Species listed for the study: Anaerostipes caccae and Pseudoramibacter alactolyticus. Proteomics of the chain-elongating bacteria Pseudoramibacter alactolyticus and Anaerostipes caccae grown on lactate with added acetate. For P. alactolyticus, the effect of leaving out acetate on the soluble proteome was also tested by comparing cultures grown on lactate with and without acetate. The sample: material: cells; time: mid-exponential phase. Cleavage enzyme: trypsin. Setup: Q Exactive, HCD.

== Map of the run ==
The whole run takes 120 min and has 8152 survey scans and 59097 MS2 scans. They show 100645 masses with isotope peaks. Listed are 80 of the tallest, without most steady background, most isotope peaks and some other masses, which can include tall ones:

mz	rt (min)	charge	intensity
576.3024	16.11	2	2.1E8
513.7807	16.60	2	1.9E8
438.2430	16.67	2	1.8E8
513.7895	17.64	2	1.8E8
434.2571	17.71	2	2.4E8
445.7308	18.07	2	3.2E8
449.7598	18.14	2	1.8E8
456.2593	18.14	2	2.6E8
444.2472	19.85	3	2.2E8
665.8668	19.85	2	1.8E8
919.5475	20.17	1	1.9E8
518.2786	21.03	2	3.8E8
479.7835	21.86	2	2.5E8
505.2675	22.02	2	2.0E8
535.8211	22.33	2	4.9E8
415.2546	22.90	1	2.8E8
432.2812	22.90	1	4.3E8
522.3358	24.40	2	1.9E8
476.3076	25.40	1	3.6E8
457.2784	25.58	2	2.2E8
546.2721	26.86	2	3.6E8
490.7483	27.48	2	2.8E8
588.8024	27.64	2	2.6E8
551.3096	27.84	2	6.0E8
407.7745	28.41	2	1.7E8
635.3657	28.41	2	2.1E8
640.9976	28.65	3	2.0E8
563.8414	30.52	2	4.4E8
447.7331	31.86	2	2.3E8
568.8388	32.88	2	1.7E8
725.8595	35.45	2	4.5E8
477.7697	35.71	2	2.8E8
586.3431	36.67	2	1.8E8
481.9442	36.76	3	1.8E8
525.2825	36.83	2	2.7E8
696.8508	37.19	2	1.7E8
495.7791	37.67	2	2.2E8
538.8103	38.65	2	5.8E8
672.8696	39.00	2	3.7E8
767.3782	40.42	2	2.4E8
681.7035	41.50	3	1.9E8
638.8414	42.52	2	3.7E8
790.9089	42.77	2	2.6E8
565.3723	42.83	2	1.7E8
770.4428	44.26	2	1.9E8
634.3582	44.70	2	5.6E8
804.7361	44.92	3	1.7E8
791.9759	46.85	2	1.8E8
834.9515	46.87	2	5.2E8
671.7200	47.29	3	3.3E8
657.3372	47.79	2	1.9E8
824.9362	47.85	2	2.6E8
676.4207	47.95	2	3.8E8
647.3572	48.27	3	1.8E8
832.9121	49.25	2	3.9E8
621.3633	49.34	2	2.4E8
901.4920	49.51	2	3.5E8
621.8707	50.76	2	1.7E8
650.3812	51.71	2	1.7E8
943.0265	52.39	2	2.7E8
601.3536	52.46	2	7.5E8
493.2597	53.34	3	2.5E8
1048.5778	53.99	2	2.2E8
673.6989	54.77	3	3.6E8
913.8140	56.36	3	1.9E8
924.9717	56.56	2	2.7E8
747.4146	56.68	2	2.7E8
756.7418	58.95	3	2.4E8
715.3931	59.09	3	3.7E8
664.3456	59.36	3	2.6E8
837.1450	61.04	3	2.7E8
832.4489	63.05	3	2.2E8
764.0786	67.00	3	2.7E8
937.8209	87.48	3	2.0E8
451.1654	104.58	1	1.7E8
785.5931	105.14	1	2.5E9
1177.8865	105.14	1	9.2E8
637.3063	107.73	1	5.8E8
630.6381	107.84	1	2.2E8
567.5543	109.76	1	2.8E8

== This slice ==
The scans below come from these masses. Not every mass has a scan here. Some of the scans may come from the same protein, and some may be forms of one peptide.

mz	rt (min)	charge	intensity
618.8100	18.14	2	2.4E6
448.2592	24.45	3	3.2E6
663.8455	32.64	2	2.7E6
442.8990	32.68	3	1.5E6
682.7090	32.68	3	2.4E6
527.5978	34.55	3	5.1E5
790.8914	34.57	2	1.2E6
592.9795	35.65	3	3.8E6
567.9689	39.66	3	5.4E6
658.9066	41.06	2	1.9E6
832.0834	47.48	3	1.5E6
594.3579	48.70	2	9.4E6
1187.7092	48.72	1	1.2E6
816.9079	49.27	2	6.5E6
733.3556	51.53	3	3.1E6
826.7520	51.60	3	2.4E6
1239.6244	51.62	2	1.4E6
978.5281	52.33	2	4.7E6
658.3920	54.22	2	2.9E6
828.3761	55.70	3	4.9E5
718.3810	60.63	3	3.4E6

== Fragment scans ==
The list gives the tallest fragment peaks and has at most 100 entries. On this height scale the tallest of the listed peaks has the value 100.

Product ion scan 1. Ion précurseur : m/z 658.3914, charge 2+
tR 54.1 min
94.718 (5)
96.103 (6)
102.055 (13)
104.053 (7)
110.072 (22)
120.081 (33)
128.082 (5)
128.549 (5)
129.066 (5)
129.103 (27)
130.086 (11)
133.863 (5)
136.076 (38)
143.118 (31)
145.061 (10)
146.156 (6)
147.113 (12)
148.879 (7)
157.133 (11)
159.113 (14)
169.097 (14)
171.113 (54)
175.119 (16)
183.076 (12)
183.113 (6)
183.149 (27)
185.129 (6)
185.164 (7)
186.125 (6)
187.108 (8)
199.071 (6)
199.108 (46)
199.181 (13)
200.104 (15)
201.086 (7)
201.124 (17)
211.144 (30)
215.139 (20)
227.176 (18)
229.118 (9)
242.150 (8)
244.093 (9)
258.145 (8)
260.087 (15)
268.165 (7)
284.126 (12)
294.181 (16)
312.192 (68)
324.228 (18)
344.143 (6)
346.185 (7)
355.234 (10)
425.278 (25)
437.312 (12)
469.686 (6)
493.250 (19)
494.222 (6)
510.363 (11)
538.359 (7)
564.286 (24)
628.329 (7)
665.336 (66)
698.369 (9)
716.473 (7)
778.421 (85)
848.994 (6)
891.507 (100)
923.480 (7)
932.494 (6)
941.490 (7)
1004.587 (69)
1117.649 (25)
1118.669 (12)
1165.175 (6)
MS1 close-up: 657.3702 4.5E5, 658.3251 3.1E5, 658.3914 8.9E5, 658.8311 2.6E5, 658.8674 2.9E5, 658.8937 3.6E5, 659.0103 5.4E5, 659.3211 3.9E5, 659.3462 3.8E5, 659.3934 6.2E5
Sequences that fit:
1) TPIILLTAFGNR - 99%
Peak assignments:
891.507  y8
778.421  y7
1004.587  y9
312.192  b3
665.336  y6
171.113  a2
199.108  b2
120.081  immonium F
211.144  internal PI
183.149  internal PI-CO
425.278  b4
564.286  y5
215.139  internal LT
493.250  y4
324.228  internal PII
227.176  internal II
175.119  y1
294.181  b3-H2O
199.181  internal II-CO
437.312  internal PIIL
510.363  a5
538.359  b5
346.185  y3

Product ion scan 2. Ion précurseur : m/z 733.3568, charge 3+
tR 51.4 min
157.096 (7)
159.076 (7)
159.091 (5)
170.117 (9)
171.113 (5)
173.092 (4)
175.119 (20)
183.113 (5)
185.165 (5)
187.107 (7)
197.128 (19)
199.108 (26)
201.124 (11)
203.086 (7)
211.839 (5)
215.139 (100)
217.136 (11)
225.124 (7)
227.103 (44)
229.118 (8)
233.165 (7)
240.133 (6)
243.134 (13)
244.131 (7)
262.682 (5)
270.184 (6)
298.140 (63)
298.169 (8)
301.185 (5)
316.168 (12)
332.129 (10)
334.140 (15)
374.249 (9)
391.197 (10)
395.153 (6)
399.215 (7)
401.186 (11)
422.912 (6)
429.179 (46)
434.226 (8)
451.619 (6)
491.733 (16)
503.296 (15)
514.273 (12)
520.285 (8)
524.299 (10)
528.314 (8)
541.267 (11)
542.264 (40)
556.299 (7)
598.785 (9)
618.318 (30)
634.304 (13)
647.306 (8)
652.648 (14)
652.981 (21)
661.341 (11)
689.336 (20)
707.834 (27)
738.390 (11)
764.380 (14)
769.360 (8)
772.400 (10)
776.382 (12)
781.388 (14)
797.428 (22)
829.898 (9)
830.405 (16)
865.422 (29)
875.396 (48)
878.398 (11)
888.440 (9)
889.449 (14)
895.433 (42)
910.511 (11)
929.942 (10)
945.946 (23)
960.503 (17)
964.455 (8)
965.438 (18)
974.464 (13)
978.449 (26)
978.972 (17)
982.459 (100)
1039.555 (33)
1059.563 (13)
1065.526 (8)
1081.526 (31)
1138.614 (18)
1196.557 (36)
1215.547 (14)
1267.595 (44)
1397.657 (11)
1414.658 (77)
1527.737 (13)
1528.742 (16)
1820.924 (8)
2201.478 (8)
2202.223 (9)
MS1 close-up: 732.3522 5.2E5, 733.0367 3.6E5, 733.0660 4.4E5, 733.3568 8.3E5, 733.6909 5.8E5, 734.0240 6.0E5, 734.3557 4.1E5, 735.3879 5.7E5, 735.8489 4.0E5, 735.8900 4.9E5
Sequences that fit:
1) EIPEAMIFADVSNYDEAKR - 99%
Peak assignments:
982.459  y8
215.139  a2
1414.658  y12
298.140  internal PEA
429.179  internal PEAM
227.103  internal PE
1267.595  y11
895.433  y7
542.264  internal PEAMI
1196.557  y10
1081.526  y9
618.318  y5
865.422  y15++
707.834  y12++
199.108  internal PE-CO
978.449  y17++
652.981  y17+++ isotope
689.336  internal PEAMIF
175.119  y1
965.438  y8-NH3
491.733  y8++
830.405  y14++ isotope
1528.742  y13 isotope
334.140  internal FAD
503.296  y4
781.388  y6
764.380  y13++
652.648  y17+++
1527.737  y13
634.304  y11++
243.134  b2
316.168  internal AMI
541.267  y9++
878.398  y7-NH3
1397.657  y12-NH3
929.942  y16++
391.197  y6++
332.129  internal EAM
598.785  y10++
374.249  y3
829.898  y14++
964.455  y8-H2O
225.124  b2-H2O
203.086  internal AM
187.107  internal VS

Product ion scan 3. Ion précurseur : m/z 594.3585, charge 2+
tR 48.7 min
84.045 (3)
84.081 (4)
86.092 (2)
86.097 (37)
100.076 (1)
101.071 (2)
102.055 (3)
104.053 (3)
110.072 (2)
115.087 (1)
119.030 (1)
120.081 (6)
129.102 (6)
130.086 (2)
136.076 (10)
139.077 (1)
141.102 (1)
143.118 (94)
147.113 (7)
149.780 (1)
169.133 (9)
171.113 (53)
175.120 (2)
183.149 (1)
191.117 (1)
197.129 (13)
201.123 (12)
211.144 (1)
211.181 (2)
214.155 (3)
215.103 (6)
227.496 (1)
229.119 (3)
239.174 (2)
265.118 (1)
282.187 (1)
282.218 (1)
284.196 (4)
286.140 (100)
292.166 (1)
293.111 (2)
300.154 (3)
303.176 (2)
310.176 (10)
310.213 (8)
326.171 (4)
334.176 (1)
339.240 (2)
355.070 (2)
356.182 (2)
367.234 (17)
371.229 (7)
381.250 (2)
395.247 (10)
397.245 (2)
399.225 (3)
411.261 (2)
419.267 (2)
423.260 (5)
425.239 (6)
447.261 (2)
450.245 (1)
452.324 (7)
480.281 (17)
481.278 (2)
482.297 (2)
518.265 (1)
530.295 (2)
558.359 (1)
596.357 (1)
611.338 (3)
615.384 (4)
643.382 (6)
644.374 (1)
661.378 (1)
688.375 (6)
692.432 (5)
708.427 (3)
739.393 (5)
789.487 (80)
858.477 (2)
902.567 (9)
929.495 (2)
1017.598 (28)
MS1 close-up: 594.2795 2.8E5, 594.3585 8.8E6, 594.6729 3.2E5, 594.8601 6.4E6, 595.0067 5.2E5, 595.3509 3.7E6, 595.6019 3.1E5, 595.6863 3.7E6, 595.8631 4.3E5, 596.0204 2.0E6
Sequences that fit:
1) AVDLPVIGLYK - 99%
Peak assignments:
286.140  b3
143.118  a2
789.487  y7
171.113  b2
86.097  immonium L/I
1017.598  y9
480.281  y4
367.234  internal PVIG
197.129  internal PV
201.123  internal DL-CO
310.176  y2
395.247  y7++
136.076  immonium Y
169.133  internal PV-CO
902.567  y8
310.213  internal LPV
371.229  a4
147.113  y1
129.102  y1-H2O
215.103  internal VD
643.382  internal PVIGLY
425.239  internal VDLP
423.260  y3
692.432  y6
84.081  immonium K-NH3
326.171  internal DLP
284.196  internal IGL
229.119  internal DL
708.427  b7
399.225  b4
130.086  y1-NH3
447.261  internal IGLY
292.166  y2-H2O
334.176  internal GLY
211.144  internal LP
183.149  internal LP-CO

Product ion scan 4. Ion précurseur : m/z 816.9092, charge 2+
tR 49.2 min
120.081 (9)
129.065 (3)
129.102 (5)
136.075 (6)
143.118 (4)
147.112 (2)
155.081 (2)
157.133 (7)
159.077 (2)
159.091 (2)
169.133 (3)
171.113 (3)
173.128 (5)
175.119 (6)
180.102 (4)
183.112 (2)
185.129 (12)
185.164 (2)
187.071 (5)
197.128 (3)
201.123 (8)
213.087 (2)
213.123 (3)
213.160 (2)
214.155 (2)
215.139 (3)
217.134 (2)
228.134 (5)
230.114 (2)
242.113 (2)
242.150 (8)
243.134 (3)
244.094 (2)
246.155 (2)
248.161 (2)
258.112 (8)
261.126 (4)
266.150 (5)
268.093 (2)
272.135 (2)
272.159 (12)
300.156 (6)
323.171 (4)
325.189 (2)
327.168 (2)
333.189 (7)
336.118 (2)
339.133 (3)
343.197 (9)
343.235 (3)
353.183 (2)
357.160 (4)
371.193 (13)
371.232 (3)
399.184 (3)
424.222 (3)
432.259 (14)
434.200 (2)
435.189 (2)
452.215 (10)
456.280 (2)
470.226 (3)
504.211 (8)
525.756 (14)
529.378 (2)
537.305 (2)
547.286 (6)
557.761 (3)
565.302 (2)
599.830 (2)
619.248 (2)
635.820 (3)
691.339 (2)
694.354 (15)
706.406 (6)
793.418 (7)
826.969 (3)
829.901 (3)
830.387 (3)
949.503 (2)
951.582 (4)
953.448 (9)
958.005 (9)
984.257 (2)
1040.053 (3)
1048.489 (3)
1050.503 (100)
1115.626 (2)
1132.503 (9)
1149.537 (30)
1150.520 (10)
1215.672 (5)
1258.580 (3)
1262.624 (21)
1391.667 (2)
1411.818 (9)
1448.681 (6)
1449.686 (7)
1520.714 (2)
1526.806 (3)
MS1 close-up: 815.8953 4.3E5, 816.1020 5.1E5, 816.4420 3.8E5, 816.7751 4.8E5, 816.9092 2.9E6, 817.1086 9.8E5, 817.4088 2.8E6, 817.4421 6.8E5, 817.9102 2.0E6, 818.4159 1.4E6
Sequences that fit: none found

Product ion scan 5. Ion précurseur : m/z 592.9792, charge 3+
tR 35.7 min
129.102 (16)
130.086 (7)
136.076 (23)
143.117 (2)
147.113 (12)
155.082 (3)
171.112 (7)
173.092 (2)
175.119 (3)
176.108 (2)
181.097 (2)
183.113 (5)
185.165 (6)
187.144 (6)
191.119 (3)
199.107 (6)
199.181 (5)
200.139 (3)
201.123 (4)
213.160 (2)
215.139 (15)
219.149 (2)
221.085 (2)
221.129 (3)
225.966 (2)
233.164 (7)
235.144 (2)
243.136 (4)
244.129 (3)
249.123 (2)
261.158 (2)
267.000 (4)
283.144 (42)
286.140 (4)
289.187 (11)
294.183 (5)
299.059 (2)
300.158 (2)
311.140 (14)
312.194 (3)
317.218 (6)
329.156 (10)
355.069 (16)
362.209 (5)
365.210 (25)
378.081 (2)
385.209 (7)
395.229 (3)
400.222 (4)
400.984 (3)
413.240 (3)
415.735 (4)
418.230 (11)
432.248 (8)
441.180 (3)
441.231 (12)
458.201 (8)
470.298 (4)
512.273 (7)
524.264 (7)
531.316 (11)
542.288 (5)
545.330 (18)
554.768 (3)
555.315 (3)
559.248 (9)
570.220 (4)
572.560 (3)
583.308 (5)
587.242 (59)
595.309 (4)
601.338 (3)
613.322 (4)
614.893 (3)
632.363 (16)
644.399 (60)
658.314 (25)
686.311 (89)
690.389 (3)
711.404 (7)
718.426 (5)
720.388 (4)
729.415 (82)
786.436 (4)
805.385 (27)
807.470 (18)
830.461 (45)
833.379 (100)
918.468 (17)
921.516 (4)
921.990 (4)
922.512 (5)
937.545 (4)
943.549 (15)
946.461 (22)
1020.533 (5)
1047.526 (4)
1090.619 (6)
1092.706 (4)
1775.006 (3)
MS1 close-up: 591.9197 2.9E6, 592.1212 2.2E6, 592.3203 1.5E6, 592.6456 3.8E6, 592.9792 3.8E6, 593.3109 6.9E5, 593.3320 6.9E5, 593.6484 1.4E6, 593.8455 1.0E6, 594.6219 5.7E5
Sequences that fit:
1) RGDEEVFITPTLEAAK isolated at M+1 - 99%
Peak assignments:
833.379  b7
686.311  b6
729.415  y7
587.242  b5
830.461  y8
805.385  a7
658.314  a6
365.210  y7++
946.461  b8
918.468  a8
632.363  y6
129.102  y1-H2O
215.139  internal IT
943.549  y9
147.113  y1
441.231  internal PTLE
289.187  y3
418.230  y4
531.316  y5
329.156  b3
559.248  a5
458.201  b4
524.264  b9++
711.404  y7-H2O
233.164  internal FI-CO
512.273  internal PTLEA
385.209  internal LEAA
171.112  internal TP-CO
130.086  y1-NH3
187.144  internal IT-CO
199.107  internal TP
1090.619  y10
294.183  internal ITP-H2O
362.209  internal FIT
583.308  internal PTLEAA
570.220  b5-NH3
201.123  y2-NH3
400.222  y4-H2O
415.735  y8++
243.136  internal LE
413.240  internal ITPT
312.194  internal ITP
200.139  y2-H2O
300.158  internal TPT
181.097  internal TP-H2O
261.158  internal FI

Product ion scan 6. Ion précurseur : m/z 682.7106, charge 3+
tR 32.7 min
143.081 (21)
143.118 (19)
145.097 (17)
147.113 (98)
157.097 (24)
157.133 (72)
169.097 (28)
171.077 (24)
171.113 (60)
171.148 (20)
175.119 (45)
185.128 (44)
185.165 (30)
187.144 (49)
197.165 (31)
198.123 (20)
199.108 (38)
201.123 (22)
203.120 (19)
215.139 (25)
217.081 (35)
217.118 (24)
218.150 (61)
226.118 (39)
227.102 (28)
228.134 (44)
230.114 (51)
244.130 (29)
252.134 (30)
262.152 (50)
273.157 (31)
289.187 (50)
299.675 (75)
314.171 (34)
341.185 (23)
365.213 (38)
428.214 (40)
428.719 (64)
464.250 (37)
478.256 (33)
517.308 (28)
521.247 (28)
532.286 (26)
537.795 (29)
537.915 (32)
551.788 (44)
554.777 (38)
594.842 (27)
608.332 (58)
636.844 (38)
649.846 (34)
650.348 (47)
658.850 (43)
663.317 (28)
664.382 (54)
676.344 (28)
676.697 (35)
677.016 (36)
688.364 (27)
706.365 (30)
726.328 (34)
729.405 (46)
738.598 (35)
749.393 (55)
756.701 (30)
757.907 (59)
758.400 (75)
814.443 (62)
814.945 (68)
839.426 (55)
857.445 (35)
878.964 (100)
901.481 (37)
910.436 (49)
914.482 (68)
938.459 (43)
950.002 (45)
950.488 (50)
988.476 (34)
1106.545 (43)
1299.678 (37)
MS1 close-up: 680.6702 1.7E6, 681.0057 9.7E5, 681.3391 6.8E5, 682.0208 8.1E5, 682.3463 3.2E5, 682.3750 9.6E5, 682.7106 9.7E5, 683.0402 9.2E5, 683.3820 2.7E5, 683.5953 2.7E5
Sequences that fit:
1) IRRGDEEVFITPTLEAAK isolated at M+1 - 99%
Peak assignments:
878.964  b15++
147.113  y1
299.675  b5++
914.482  b16++
814.945  b14++ isotope
428.719  b7++
814.443  b14++
218.150  y2
757.907  b13++
608.332  b10++
749.393  b13-NH3++
289.187  y3
650.348  b11-H2O++ isotope
729.405  y7
950.002  b17++
551.788  b9++
658.850  b11++
938.459  b8-NH3
365.213  y7++
1299.678  b11-NH3
676.697  prec-NH3+++
314.171  internal LEA
649.846  b11-H2O++
478.256  b8++
201.123  y2-NH3
145.097  y3++

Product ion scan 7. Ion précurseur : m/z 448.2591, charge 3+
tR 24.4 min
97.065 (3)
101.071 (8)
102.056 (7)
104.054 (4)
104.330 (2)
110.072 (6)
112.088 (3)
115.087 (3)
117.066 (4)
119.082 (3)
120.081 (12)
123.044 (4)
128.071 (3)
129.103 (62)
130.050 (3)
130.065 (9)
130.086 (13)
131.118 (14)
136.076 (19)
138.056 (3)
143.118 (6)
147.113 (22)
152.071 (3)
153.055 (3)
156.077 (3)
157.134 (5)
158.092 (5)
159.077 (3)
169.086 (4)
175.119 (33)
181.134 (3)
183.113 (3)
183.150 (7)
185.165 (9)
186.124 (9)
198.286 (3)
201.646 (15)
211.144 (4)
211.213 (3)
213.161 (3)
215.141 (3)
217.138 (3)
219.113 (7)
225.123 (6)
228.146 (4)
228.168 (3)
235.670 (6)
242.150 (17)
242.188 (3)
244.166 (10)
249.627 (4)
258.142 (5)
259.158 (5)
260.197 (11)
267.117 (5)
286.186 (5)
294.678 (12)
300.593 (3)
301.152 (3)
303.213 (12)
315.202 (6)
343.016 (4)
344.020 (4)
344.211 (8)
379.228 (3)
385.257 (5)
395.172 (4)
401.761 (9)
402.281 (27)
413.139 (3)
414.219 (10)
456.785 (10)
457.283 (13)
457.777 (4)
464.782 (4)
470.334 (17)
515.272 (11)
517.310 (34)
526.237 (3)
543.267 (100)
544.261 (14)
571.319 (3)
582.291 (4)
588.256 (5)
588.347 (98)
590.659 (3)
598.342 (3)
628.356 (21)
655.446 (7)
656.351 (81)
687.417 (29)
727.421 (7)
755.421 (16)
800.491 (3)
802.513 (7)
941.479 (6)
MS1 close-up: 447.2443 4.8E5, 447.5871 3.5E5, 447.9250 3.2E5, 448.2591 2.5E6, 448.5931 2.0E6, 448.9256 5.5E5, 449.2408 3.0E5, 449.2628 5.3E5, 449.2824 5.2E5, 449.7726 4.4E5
Sequences that fit:
1) RAWELVADVKR - 99%
Peak assignments:
543.267  b4
588.347  y5
656.351  b5
517.310  y4
175.119  y1
687.417  y6
402.281  y3
628.356  a5
755.421  b6
201.646  y3++
294.678  y5++
303.213  y2
515.272  a4
414.219  b3
185.165  internal LV-CO
344.211  y6++
102.056  immonium E
727.421  a6
941.479  b8
259.158  y4++
385.257  y3-NH3
286.186  y2-NH3
158.092  y1-NH3
228.146  b2
800.491  y7
571.319  y5-NH3
526.237  b4-NH3
112.088  immonium R-NH3
213.161  internal LV
228.168  internal VK

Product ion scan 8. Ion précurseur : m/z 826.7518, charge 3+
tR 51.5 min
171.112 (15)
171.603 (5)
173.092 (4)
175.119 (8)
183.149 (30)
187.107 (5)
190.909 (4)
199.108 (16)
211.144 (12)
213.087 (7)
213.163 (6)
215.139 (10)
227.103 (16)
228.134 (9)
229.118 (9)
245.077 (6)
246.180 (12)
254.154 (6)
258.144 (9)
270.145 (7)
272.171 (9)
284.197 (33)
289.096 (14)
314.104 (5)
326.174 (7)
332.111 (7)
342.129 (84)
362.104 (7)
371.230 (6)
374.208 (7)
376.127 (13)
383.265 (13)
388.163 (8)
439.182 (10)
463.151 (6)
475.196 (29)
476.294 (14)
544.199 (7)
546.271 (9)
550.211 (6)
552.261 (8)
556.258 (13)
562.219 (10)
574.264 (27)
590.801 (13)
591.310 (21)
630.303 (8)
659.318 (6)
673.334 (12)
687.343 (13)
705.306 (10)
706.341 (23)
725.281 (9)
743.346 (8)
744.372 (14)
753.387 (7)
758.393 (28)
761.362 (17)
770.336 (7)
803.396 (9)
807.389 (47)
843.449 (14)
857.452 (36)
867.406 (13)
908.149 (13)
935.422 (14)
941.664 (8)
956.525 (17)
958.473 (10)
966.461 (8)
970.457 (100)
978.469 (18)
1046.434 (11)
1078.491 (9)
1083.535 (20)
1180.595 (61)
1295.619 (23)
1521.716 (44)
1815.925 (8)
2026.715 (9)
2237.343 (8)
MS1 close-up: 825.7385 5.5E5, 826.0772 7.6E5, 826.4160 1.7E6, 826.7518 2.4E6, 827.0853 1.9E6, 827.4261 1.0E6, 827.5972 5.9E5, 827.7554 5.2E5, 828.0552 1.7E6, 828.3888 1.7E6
Sequences that fit:
1) GLIVSC[Carbamidomethyl]QVVPEDPIYTDDMVVK isolated at M+1 - 99%
Peak assignments:
970.457  y8
342.129  internal PED
1180.595  y10
807.389  y7
1521.716  y13
857.452  b8
284.197  b3
183.149  internal PI-CO
475.196  internal VSC[Carbamidomethyl]Q
758.393  b7
1295.619  y11
706.341  y6
591.310  y5
1083.535  y9
761.362  y13++
956.525  b9
227.103  internal PE
199.108  internal PE-CO
171.112  b2
476.294  y4
289.096  internal C[Carbamidomethyl]Q
383.265  b4
590.801  y10++
376.127  internal SC[Carbamidomethyl]Q
211.144  internal PI
246.180  y2
439.182  internal PEDP
705.306  internal PIYTDD
228.134  internal QV
388.163  internal C[Carbamidomethyl]QV
332.111  internal TDD
362.104  internal DDM
374.208  internal PIY
326.174  internal VPE
213.087  internal DP
463.151  internal TDDM
245.077  internal ED
187.107  internal VS

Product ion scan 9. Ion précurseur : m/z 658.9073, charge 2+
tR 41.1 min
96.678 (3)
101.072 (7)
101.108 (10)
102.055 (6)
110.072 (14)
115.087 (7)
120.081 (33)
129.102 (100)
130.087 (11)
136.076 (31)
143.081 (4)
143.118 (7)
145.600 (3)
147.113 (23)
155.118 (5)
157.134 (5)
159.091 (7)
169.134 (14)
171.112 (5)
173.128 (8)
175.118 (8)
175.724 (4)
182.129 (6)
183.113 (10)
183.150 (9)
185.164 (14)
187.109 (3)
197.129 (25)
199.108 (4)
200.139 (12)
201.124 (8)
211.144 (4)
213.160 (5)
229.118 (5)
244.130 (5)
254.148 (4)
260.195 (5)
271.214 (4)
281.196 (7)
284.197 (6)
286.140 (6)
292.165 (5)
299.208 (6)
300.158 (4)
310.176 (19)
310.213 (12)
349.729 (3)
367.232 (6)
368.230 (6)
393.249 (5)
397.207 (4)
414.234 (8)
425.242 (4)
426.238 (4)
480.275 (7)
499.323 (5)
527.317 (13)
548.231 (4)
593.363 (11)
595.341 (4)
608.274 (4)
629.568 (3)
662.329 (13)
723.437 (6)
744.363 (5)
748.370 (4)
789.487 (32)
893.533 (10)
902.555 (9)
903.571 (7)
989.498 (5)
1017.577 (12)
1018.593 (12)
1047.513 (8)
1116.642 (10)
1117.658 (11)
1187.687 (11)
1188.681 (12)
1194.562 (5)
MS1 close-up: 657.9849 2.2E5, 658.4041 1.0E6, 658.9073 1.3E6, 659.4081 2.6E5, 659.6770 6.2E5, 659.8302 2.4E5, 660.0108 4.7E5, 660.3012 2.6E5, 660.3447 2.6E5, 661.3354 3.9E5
Sequences that fit:
1) KAVDLPVIGLYK isolated at M+1 - 99%
Peak assignments:
129.102  y1-H2O
789.487  y7
136.076  immonium Y
147.113  y1
310.176  y2
527.317  b5
1188.681  y11 isotope
310.213  internal LPV
200.139  b2
593.363  y5
1187.687  y11
130.087  y1-NH3
183.113  b2-NH3
893.533  b9
101.108  a1
902.555  y8
414.234  b4
281.196  b3-H2O
480.275  y4
723.437  b7
299.208  b3
182.129  b2-H2O
367.232  internal PVIG
286.140  internal AVD
284.197  internal IGL
292.165  y2-H2O
499.323  a5
425.242  internal VDLP
397.207  b4-NH3
271.214  a3

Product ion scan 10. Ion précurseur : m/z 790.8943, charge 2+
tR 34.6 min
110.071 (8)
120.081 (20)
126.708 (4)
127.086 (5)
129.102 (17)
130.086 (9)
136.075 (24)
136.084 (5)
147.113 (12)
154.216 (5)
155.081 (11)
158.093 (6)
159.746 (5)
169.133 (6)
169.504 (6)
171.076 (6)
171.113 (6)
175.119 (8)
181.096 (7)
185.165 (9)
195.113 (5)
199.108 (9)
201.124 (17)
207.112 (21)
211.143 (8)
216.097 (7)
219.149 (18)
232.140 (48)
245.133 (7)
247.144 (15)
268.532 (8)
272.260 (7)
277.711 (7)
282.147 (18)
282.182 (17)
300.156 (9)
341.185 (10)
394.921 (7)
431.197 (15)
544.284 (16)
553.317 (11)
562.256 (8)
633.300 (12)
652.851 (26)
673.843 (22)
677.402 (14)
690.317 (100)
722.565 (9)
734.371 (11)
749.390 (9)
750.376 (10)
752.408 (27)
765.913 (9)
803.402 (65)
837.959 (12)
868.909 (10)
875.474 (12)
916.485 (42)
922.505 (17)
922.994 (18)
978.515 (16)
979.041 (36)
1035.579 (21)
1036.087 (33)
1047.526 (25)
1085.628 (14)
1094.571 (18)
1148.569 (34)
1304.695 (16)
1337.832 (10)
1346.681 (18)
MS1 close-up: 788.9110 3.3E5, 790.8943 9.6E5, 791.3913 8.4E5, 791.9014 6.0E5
Sequences that fit:
1) YAPTTMLIGATNN[Deamidated]GR - 98%
Peak assignments:
690.317  y7
803.402  y8
232.140  y2
916.485  y9
1148.569  y11
1047.526  y10
136.075  immonium Y
673.843  y13++
207.112  a2
1346.681  y13
282.147  internal PTT-H2O
544.284  internal PTTML
431.197  internal PTTM
633.300  y6
300.156  internal PTT
562.256  y5
175.119  y1
158.093  y1-NH3

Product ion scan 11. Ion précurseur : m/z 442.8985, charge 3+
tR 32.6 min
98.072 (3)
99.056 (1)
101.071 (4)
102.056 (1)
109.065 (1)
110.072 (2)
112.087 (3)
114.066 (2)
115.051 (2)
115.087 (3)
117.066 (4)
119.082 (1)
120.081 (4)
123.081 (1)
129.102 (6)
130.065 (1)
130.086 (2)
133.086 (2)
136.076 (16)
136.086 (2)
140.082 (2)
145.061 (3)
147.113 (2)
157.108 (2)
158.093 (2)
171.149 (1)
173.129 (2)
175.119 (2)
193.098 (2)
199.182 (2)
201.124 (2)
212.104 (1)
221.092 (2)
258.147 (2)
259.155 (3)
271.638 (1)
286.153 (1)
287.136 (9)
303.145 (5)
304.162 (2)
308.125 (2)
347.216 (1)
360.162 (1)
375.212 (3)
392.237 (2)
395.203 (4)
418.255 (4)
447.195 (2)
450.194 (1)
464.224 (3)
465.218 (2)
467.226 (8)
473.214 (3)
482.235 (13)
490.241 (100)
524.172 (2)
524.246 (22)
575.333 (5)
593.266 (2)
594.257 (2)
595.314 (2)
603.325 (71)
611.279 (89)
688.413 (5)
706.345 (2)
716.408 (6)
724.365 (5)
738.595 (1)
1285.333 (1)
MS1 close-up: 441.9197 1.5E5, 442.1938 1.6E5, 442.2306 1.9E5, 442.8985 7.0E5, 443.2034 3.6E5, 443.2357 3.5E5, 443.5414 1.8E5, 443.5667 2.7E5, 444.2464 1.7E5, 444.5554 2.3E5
Sequences that fit:
1) RFADLISGYRE - 99%
Peak assignments:
490.241  b4
611.279  y5
603.325  b5
524.246  y4
136.076  immonium Y
287.136  y2-NH3
467.226  y3
716.408  b6
575.333  a5
688.413  a6
724.365  y6
117.066  internal SG-CO
120.081  immonium F
473.214  b4-NH3
145.061  internal SG
464.224  internal SGYR
375.212  b3
112.087  immonium R-NH3
594.257  y5-NH3
593.266  y5-H2O
201.124  internal IS
173.129  internal IS-CO
193.098  internal GY-CO
258.147  internal ISG
221.092  internal GY
304.162  y2
308.125  internal SGY
450.194  y3-NH3
102.056  immonium E
347.216  a3
286.153  y2-H2O

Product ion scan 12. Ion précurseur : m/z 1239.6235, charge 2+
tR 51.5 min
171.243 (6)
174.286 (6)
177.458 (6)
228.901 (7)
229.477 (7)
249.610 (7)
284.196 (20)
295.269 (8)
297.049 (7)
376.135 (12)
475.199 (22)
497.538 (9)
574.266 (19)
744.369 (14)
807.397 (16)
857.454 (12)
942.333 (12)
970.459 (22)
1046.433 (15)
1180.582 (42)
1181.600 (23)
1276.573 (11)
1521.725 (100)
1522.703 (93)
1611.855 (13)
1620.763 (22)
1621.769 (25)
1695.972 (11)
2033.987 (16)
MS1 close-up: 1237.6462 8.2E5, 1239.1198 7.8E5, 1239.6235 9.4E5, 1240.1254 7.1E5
Sequences that fit:
1) GLIVSC[Carbamidomethyl]QVVPEDPIYTDDMVVK isolated at M+1 - 90%
Peak assignments:
1521.725  y13
1180.582  y10
1621.769  y14 isotope
1620.763  y14
475.199  internal VSC[Carbamidomethyl]Q
970.459  y8
284.196  b3
807.397  y7
857.454  b8

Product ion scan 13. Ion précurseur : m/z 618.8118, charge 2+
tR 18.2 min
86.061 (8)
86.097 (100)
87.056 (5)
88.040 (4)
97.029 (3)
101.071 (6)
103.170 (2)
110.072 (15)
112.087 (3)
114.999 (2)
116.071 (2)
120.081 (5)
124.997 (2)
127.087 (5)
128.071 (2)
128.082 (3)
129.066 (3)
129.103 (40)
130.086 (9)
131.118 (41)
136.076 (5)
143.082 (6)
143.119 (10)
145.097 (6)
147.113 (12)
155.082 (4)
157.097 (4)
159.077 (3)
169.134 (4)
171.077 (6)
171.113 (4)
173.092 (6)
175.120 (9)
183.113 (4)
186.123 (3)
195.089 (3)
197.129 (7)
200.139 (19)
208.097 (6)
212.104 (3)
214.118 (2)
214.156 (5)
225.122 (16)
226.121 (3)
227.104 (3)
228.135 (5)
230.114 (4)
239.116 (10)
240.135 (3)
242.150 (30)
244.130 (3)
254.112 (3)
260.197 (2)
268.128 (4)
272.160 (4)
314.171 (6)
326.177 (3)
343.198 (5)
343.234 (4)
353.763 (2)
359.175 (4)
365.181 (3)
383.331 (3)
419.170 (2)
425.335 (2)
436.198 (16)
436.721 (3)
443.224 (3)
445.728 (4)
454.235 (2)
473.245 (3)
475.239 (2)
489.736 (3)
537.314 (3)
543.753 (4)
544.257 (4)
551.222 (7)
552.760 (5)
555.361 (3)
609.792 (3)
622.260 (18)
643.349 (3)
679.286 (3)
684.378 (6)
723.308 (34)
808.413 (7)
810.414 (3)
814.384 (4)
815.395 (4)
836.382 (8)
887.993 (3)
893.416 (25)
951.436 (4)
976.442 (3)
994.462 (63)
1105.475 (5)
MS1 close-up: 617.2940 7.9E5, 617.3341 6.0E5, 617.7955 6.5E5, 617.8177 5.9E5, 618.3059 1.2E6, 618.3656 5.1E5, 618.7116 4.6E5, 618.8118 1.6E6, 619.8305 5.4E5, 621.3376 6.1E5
Sequences that fit:
1) LQTGLTADC[Carbamidomethyl]TR isolated at M+1 - 99%
Peak assignments:
86.097  immonium L/I
994.462  y9
723.308  y6
242.150  b2
893.416  y8
622.260  y5
225.122  b2-NH3
436.198  y3
143.119  internal GL-CO
175.120  y1
836.382  y7
551.222  y4
173.092  internal TA
145.097  internal TA-CO
101.071  immonium Q
552.760  y10-H2O++
214.156  a2
343.198  b3
272.160  internal TGL
171.113  internal GL
88.040  immonium D
155.082  internal TA-H2O
230.114  internal QT
976.442  y9-H2O
112.087  immonium R-NH3
159.077  internal TG
609.792  prec-NH3++
212.104  internal QT-H2O
419.170  y3-NH3

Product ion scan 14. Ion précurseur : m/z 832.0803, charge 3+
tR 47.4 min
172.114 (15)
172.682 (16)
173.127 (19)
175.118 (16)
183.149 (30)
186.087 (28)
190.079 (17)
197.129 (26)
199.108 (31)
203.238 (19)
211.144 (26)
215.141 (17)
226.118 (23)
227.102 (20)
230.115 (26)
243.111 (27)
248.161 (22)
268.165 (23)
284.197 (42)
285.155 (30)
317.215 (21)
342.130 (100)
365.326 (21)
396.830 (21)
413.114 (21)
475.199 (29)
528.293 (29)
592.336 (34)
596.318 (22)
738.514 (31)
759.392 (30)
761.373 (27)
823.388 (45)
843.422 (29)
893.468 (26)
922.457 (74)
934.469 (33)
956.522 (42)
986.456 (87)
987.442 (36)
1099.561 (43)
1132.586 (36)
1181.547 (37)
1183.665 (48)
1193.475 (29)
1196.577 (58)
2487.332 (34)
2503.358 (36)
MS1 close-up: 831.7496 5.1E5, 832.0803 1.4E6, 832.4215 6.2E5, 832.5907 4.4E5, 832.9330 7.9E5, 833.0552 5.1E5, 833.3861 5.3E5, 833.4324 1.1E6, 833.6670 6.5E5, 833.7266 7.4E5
Sequences that fit:
1) GLIVSC[Carbamidomethyl]QVVPEDPIYTDDM[Oxidation]VVK isolated at M+1 - 90%
Peak assignments:
986.456  y8
922.457  y8-CH4SO
1196.577  y10
823.388  y7
956.522  b9
284.197  b3
1132.586  y10-CH4SO
759.392  y7-CH4SO
173.127  y3++

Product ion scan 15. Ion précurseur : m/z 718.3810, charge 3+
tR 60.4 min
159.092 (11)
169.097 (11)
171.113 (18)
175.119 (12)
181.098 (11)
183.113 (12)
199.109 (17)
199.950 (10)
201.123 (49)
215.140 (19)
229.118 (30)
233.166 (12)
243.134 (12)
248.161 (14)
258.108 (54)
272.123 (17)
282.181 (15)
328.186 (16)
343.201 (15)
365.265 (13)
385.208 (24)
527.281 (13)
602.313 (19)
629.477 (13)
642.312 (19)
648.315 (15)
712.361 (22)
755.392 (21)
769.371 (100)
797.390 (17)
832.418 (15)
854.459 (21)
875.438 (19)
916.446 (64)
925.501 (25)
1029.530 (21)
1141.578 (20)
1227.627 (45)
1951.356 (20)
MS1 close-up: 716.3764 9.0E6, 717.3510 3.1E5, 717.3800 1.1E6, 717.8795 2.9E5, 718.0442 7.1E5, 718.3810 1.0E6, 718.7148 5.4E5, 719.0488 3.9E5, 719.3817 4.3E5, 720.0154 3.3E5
Sequences that fit:
1) AADLGVDIVAPTLFGYTEATK isolated at M+1 - 99%
Peak assignments:
769.371  y7
916.446  y8
258.108  b3
201.123  internal DL-CO
1227.627  y11
229.118  internal DL
925.501  b10
385.208  internal DLGV
712.361  y6
854.459  b9
1029.530  y9
755.392  b8
215.140  internal TL
642.312  b7
171.113  internal LG
272.123  internal GVD
199.109  internal PT
328.186  internal VDI
248.161  y2
527.281  b6
181.098  internal PT-H2O
169.097  internal AP

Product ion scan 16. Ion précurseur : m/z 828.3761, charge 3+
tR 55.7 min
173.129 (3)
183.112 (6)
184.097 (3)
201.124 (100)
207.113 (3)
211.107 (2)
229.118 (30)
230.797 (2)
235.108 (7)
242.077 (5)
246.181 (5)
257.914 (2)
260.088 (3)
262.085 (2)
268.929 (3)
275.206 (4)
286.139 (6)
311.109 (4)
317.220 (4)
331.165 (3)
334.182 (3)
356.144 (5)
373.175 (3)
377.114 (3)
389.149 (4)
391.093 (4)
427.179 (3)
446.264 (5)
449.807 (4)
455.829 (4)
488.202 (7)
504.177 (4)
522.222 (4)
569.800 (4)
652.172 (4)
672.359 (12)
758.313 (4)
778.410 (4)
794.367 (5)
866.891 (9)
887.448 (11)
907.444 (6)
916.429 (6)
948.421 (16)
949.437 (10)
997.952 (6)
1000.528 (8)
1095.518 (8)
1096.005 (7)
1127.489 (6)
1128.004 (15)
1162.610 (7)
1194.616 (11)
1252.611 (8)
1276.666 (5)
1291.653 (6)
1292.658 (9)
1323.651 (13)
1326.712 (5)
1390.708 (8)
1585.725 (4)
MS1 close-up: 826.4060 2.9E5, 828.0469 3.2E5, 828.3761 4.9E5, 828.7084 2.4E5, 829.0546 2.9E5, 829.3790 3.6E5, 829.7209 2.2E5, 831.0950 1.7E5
Sequences that fit:
1) DLGSDVYM[Oxidation]MMEGHINTPEEAVK isolated at M+1 - 75%
2) DLGSDVYMM[Oxidation]MEGHINTPEEAVK isolated at M+1 - 10%
3) DLGSDVYMMM[Oxidation]EGHINTPEEAVK isolated at M+1 - 10%
Localization is not certain.
Peak assignments, assuming the first:
201.124  a2
229.118  b2
948.421  y16++
1323.651  y12
672.359  y6
1194.616  y11
887.448  y8
866.891  y15++
1000.528  y9
488.202  b5
286.139  b3
1127.489  y20++
997.952  y17++
356.144  internal PEE
446.264  y4
242.077  internal GSD-H2O
246.181  y2
1585.725  y14
317.220  y3
373.175  b4
260.088  internal GSD
211.107  b2-H2O

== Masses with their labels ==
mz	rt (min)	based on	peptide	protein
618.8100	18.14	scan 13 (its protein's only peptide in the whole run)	LQTGLTADC[Carbamidomethyl]TR isolated at M+1	etfA (rests on one peptide)
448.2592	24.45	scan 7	RAWELVADVKR	N-acylglucosamine-6-phosphate 2-epimerase (B0MDG9)
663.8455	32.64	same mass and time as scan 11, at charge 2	RFADLISGYRE	N-acylglucosamine-6-phosphate 2-epimerase (B0MDG9)
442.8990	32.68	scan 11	RFADLISGYRE	N-acylglucosamine-6-phosphate 2-epimerase (B0MDG9)
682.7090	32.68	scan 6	IRRGDEEVFITPTLEAAK isolated at M+1	N-acylglucosamine-6-phosphate 2-epimerase (B0MDG9)
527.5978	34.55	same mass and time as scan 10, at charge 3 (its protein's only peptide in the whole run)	YAPTTMLIGATNN[Deamidated]GR	etfA (rests on one peptide)
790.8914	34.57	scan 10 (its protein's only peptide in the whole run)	YAPTTMLIGATNN[Deamidated]GR	etfA (rests on one peptide)
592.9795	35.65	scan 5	RGDEEVFITPTLEAAK isolated at M+1	N-acylglucosamine-6-phosphate 2-epimerase (B0MDG9)
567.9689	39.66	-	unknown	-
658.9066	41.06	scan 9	KAVDLPVIGLYK isolated at M+1	N-acylglucosamine-6-phosphate 2-epimerase (B0MDG9)
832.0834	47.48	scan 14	GLIVSC[Carbamidomethyl]QVVPEDPIYTDDM[Oxidation]VVK isolated at M+1	N-acylglucosamine-6-phosphate 2-epimerase (B0MDG9)
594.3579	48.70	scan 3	AVDLPVIGLYK	N-acylglucosamine-6-phosphate 2-epimerase (B0MDG9)
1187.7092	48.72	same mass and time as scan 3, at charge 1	AVDLPVIGLYK	N-acylglucosamine-6-phosphate 2-epimerase (B0MDG9)
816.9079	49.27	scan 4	unknown	-
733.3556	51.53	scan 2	EIPEAMIFADVSNYDEAKR	N-acylglucosamine-6-phosphate 2-epimerase (B0MDG9)
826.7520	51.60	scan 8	GLIVSC[Carbamidomethyl]QVVPEDPIYTDDMVVK isolated at M+1	N-acylglucosamine-6-phosphate 2-epimerase (B0MDG9)
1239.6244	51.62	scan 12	GLIVSC[Carbamidomethyl]QVVPEDPIYTDDMVVK isolated at M+1	N-acylglucosamine-6-phosphate 2-epimerase (B0MDG9)
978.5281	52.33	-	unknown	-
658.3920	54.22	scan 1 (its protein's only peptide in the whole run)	TPIILLTAFGNR	4Fe-4S binding domain protein (B0MI82) (rests on one peptide)
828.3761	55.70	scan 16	DLGSDVYM[Oxidation]MMEGHINTPEEAVK isolated at M+1 (site uncertain)	N-acylglucosamine-6-phosphate 2-epimerase (B0MDG9)
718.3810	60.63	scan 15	AADLGVDIVAPTLFGYTEATK isolated at M+1	N-acylglucosamine-6-phosphate 2-epimerase (B0MDG9)

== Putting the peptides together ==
- Scans 2, 3, 5, 6, 7, 8, 9, 11, 12, 14, 15 and 16: 10 peptides of N-acylglucosamine-6-phosphate 2-epimerase (ANACAC_01612, B0MDG9, Anaerostipes caccae). These scans cover residues 51-72, 98-127, 151-201, 217-238 and 262-272 of its 272 residues.
- Scans 10 and 13: 2 peptides of Electron transfer flavoprotein FAD-binding domain protein (etfA, E6MI07, Pseudoramibacter alactolyticus). These scans cover residues 93-107 and 117-127 of its 335 residues.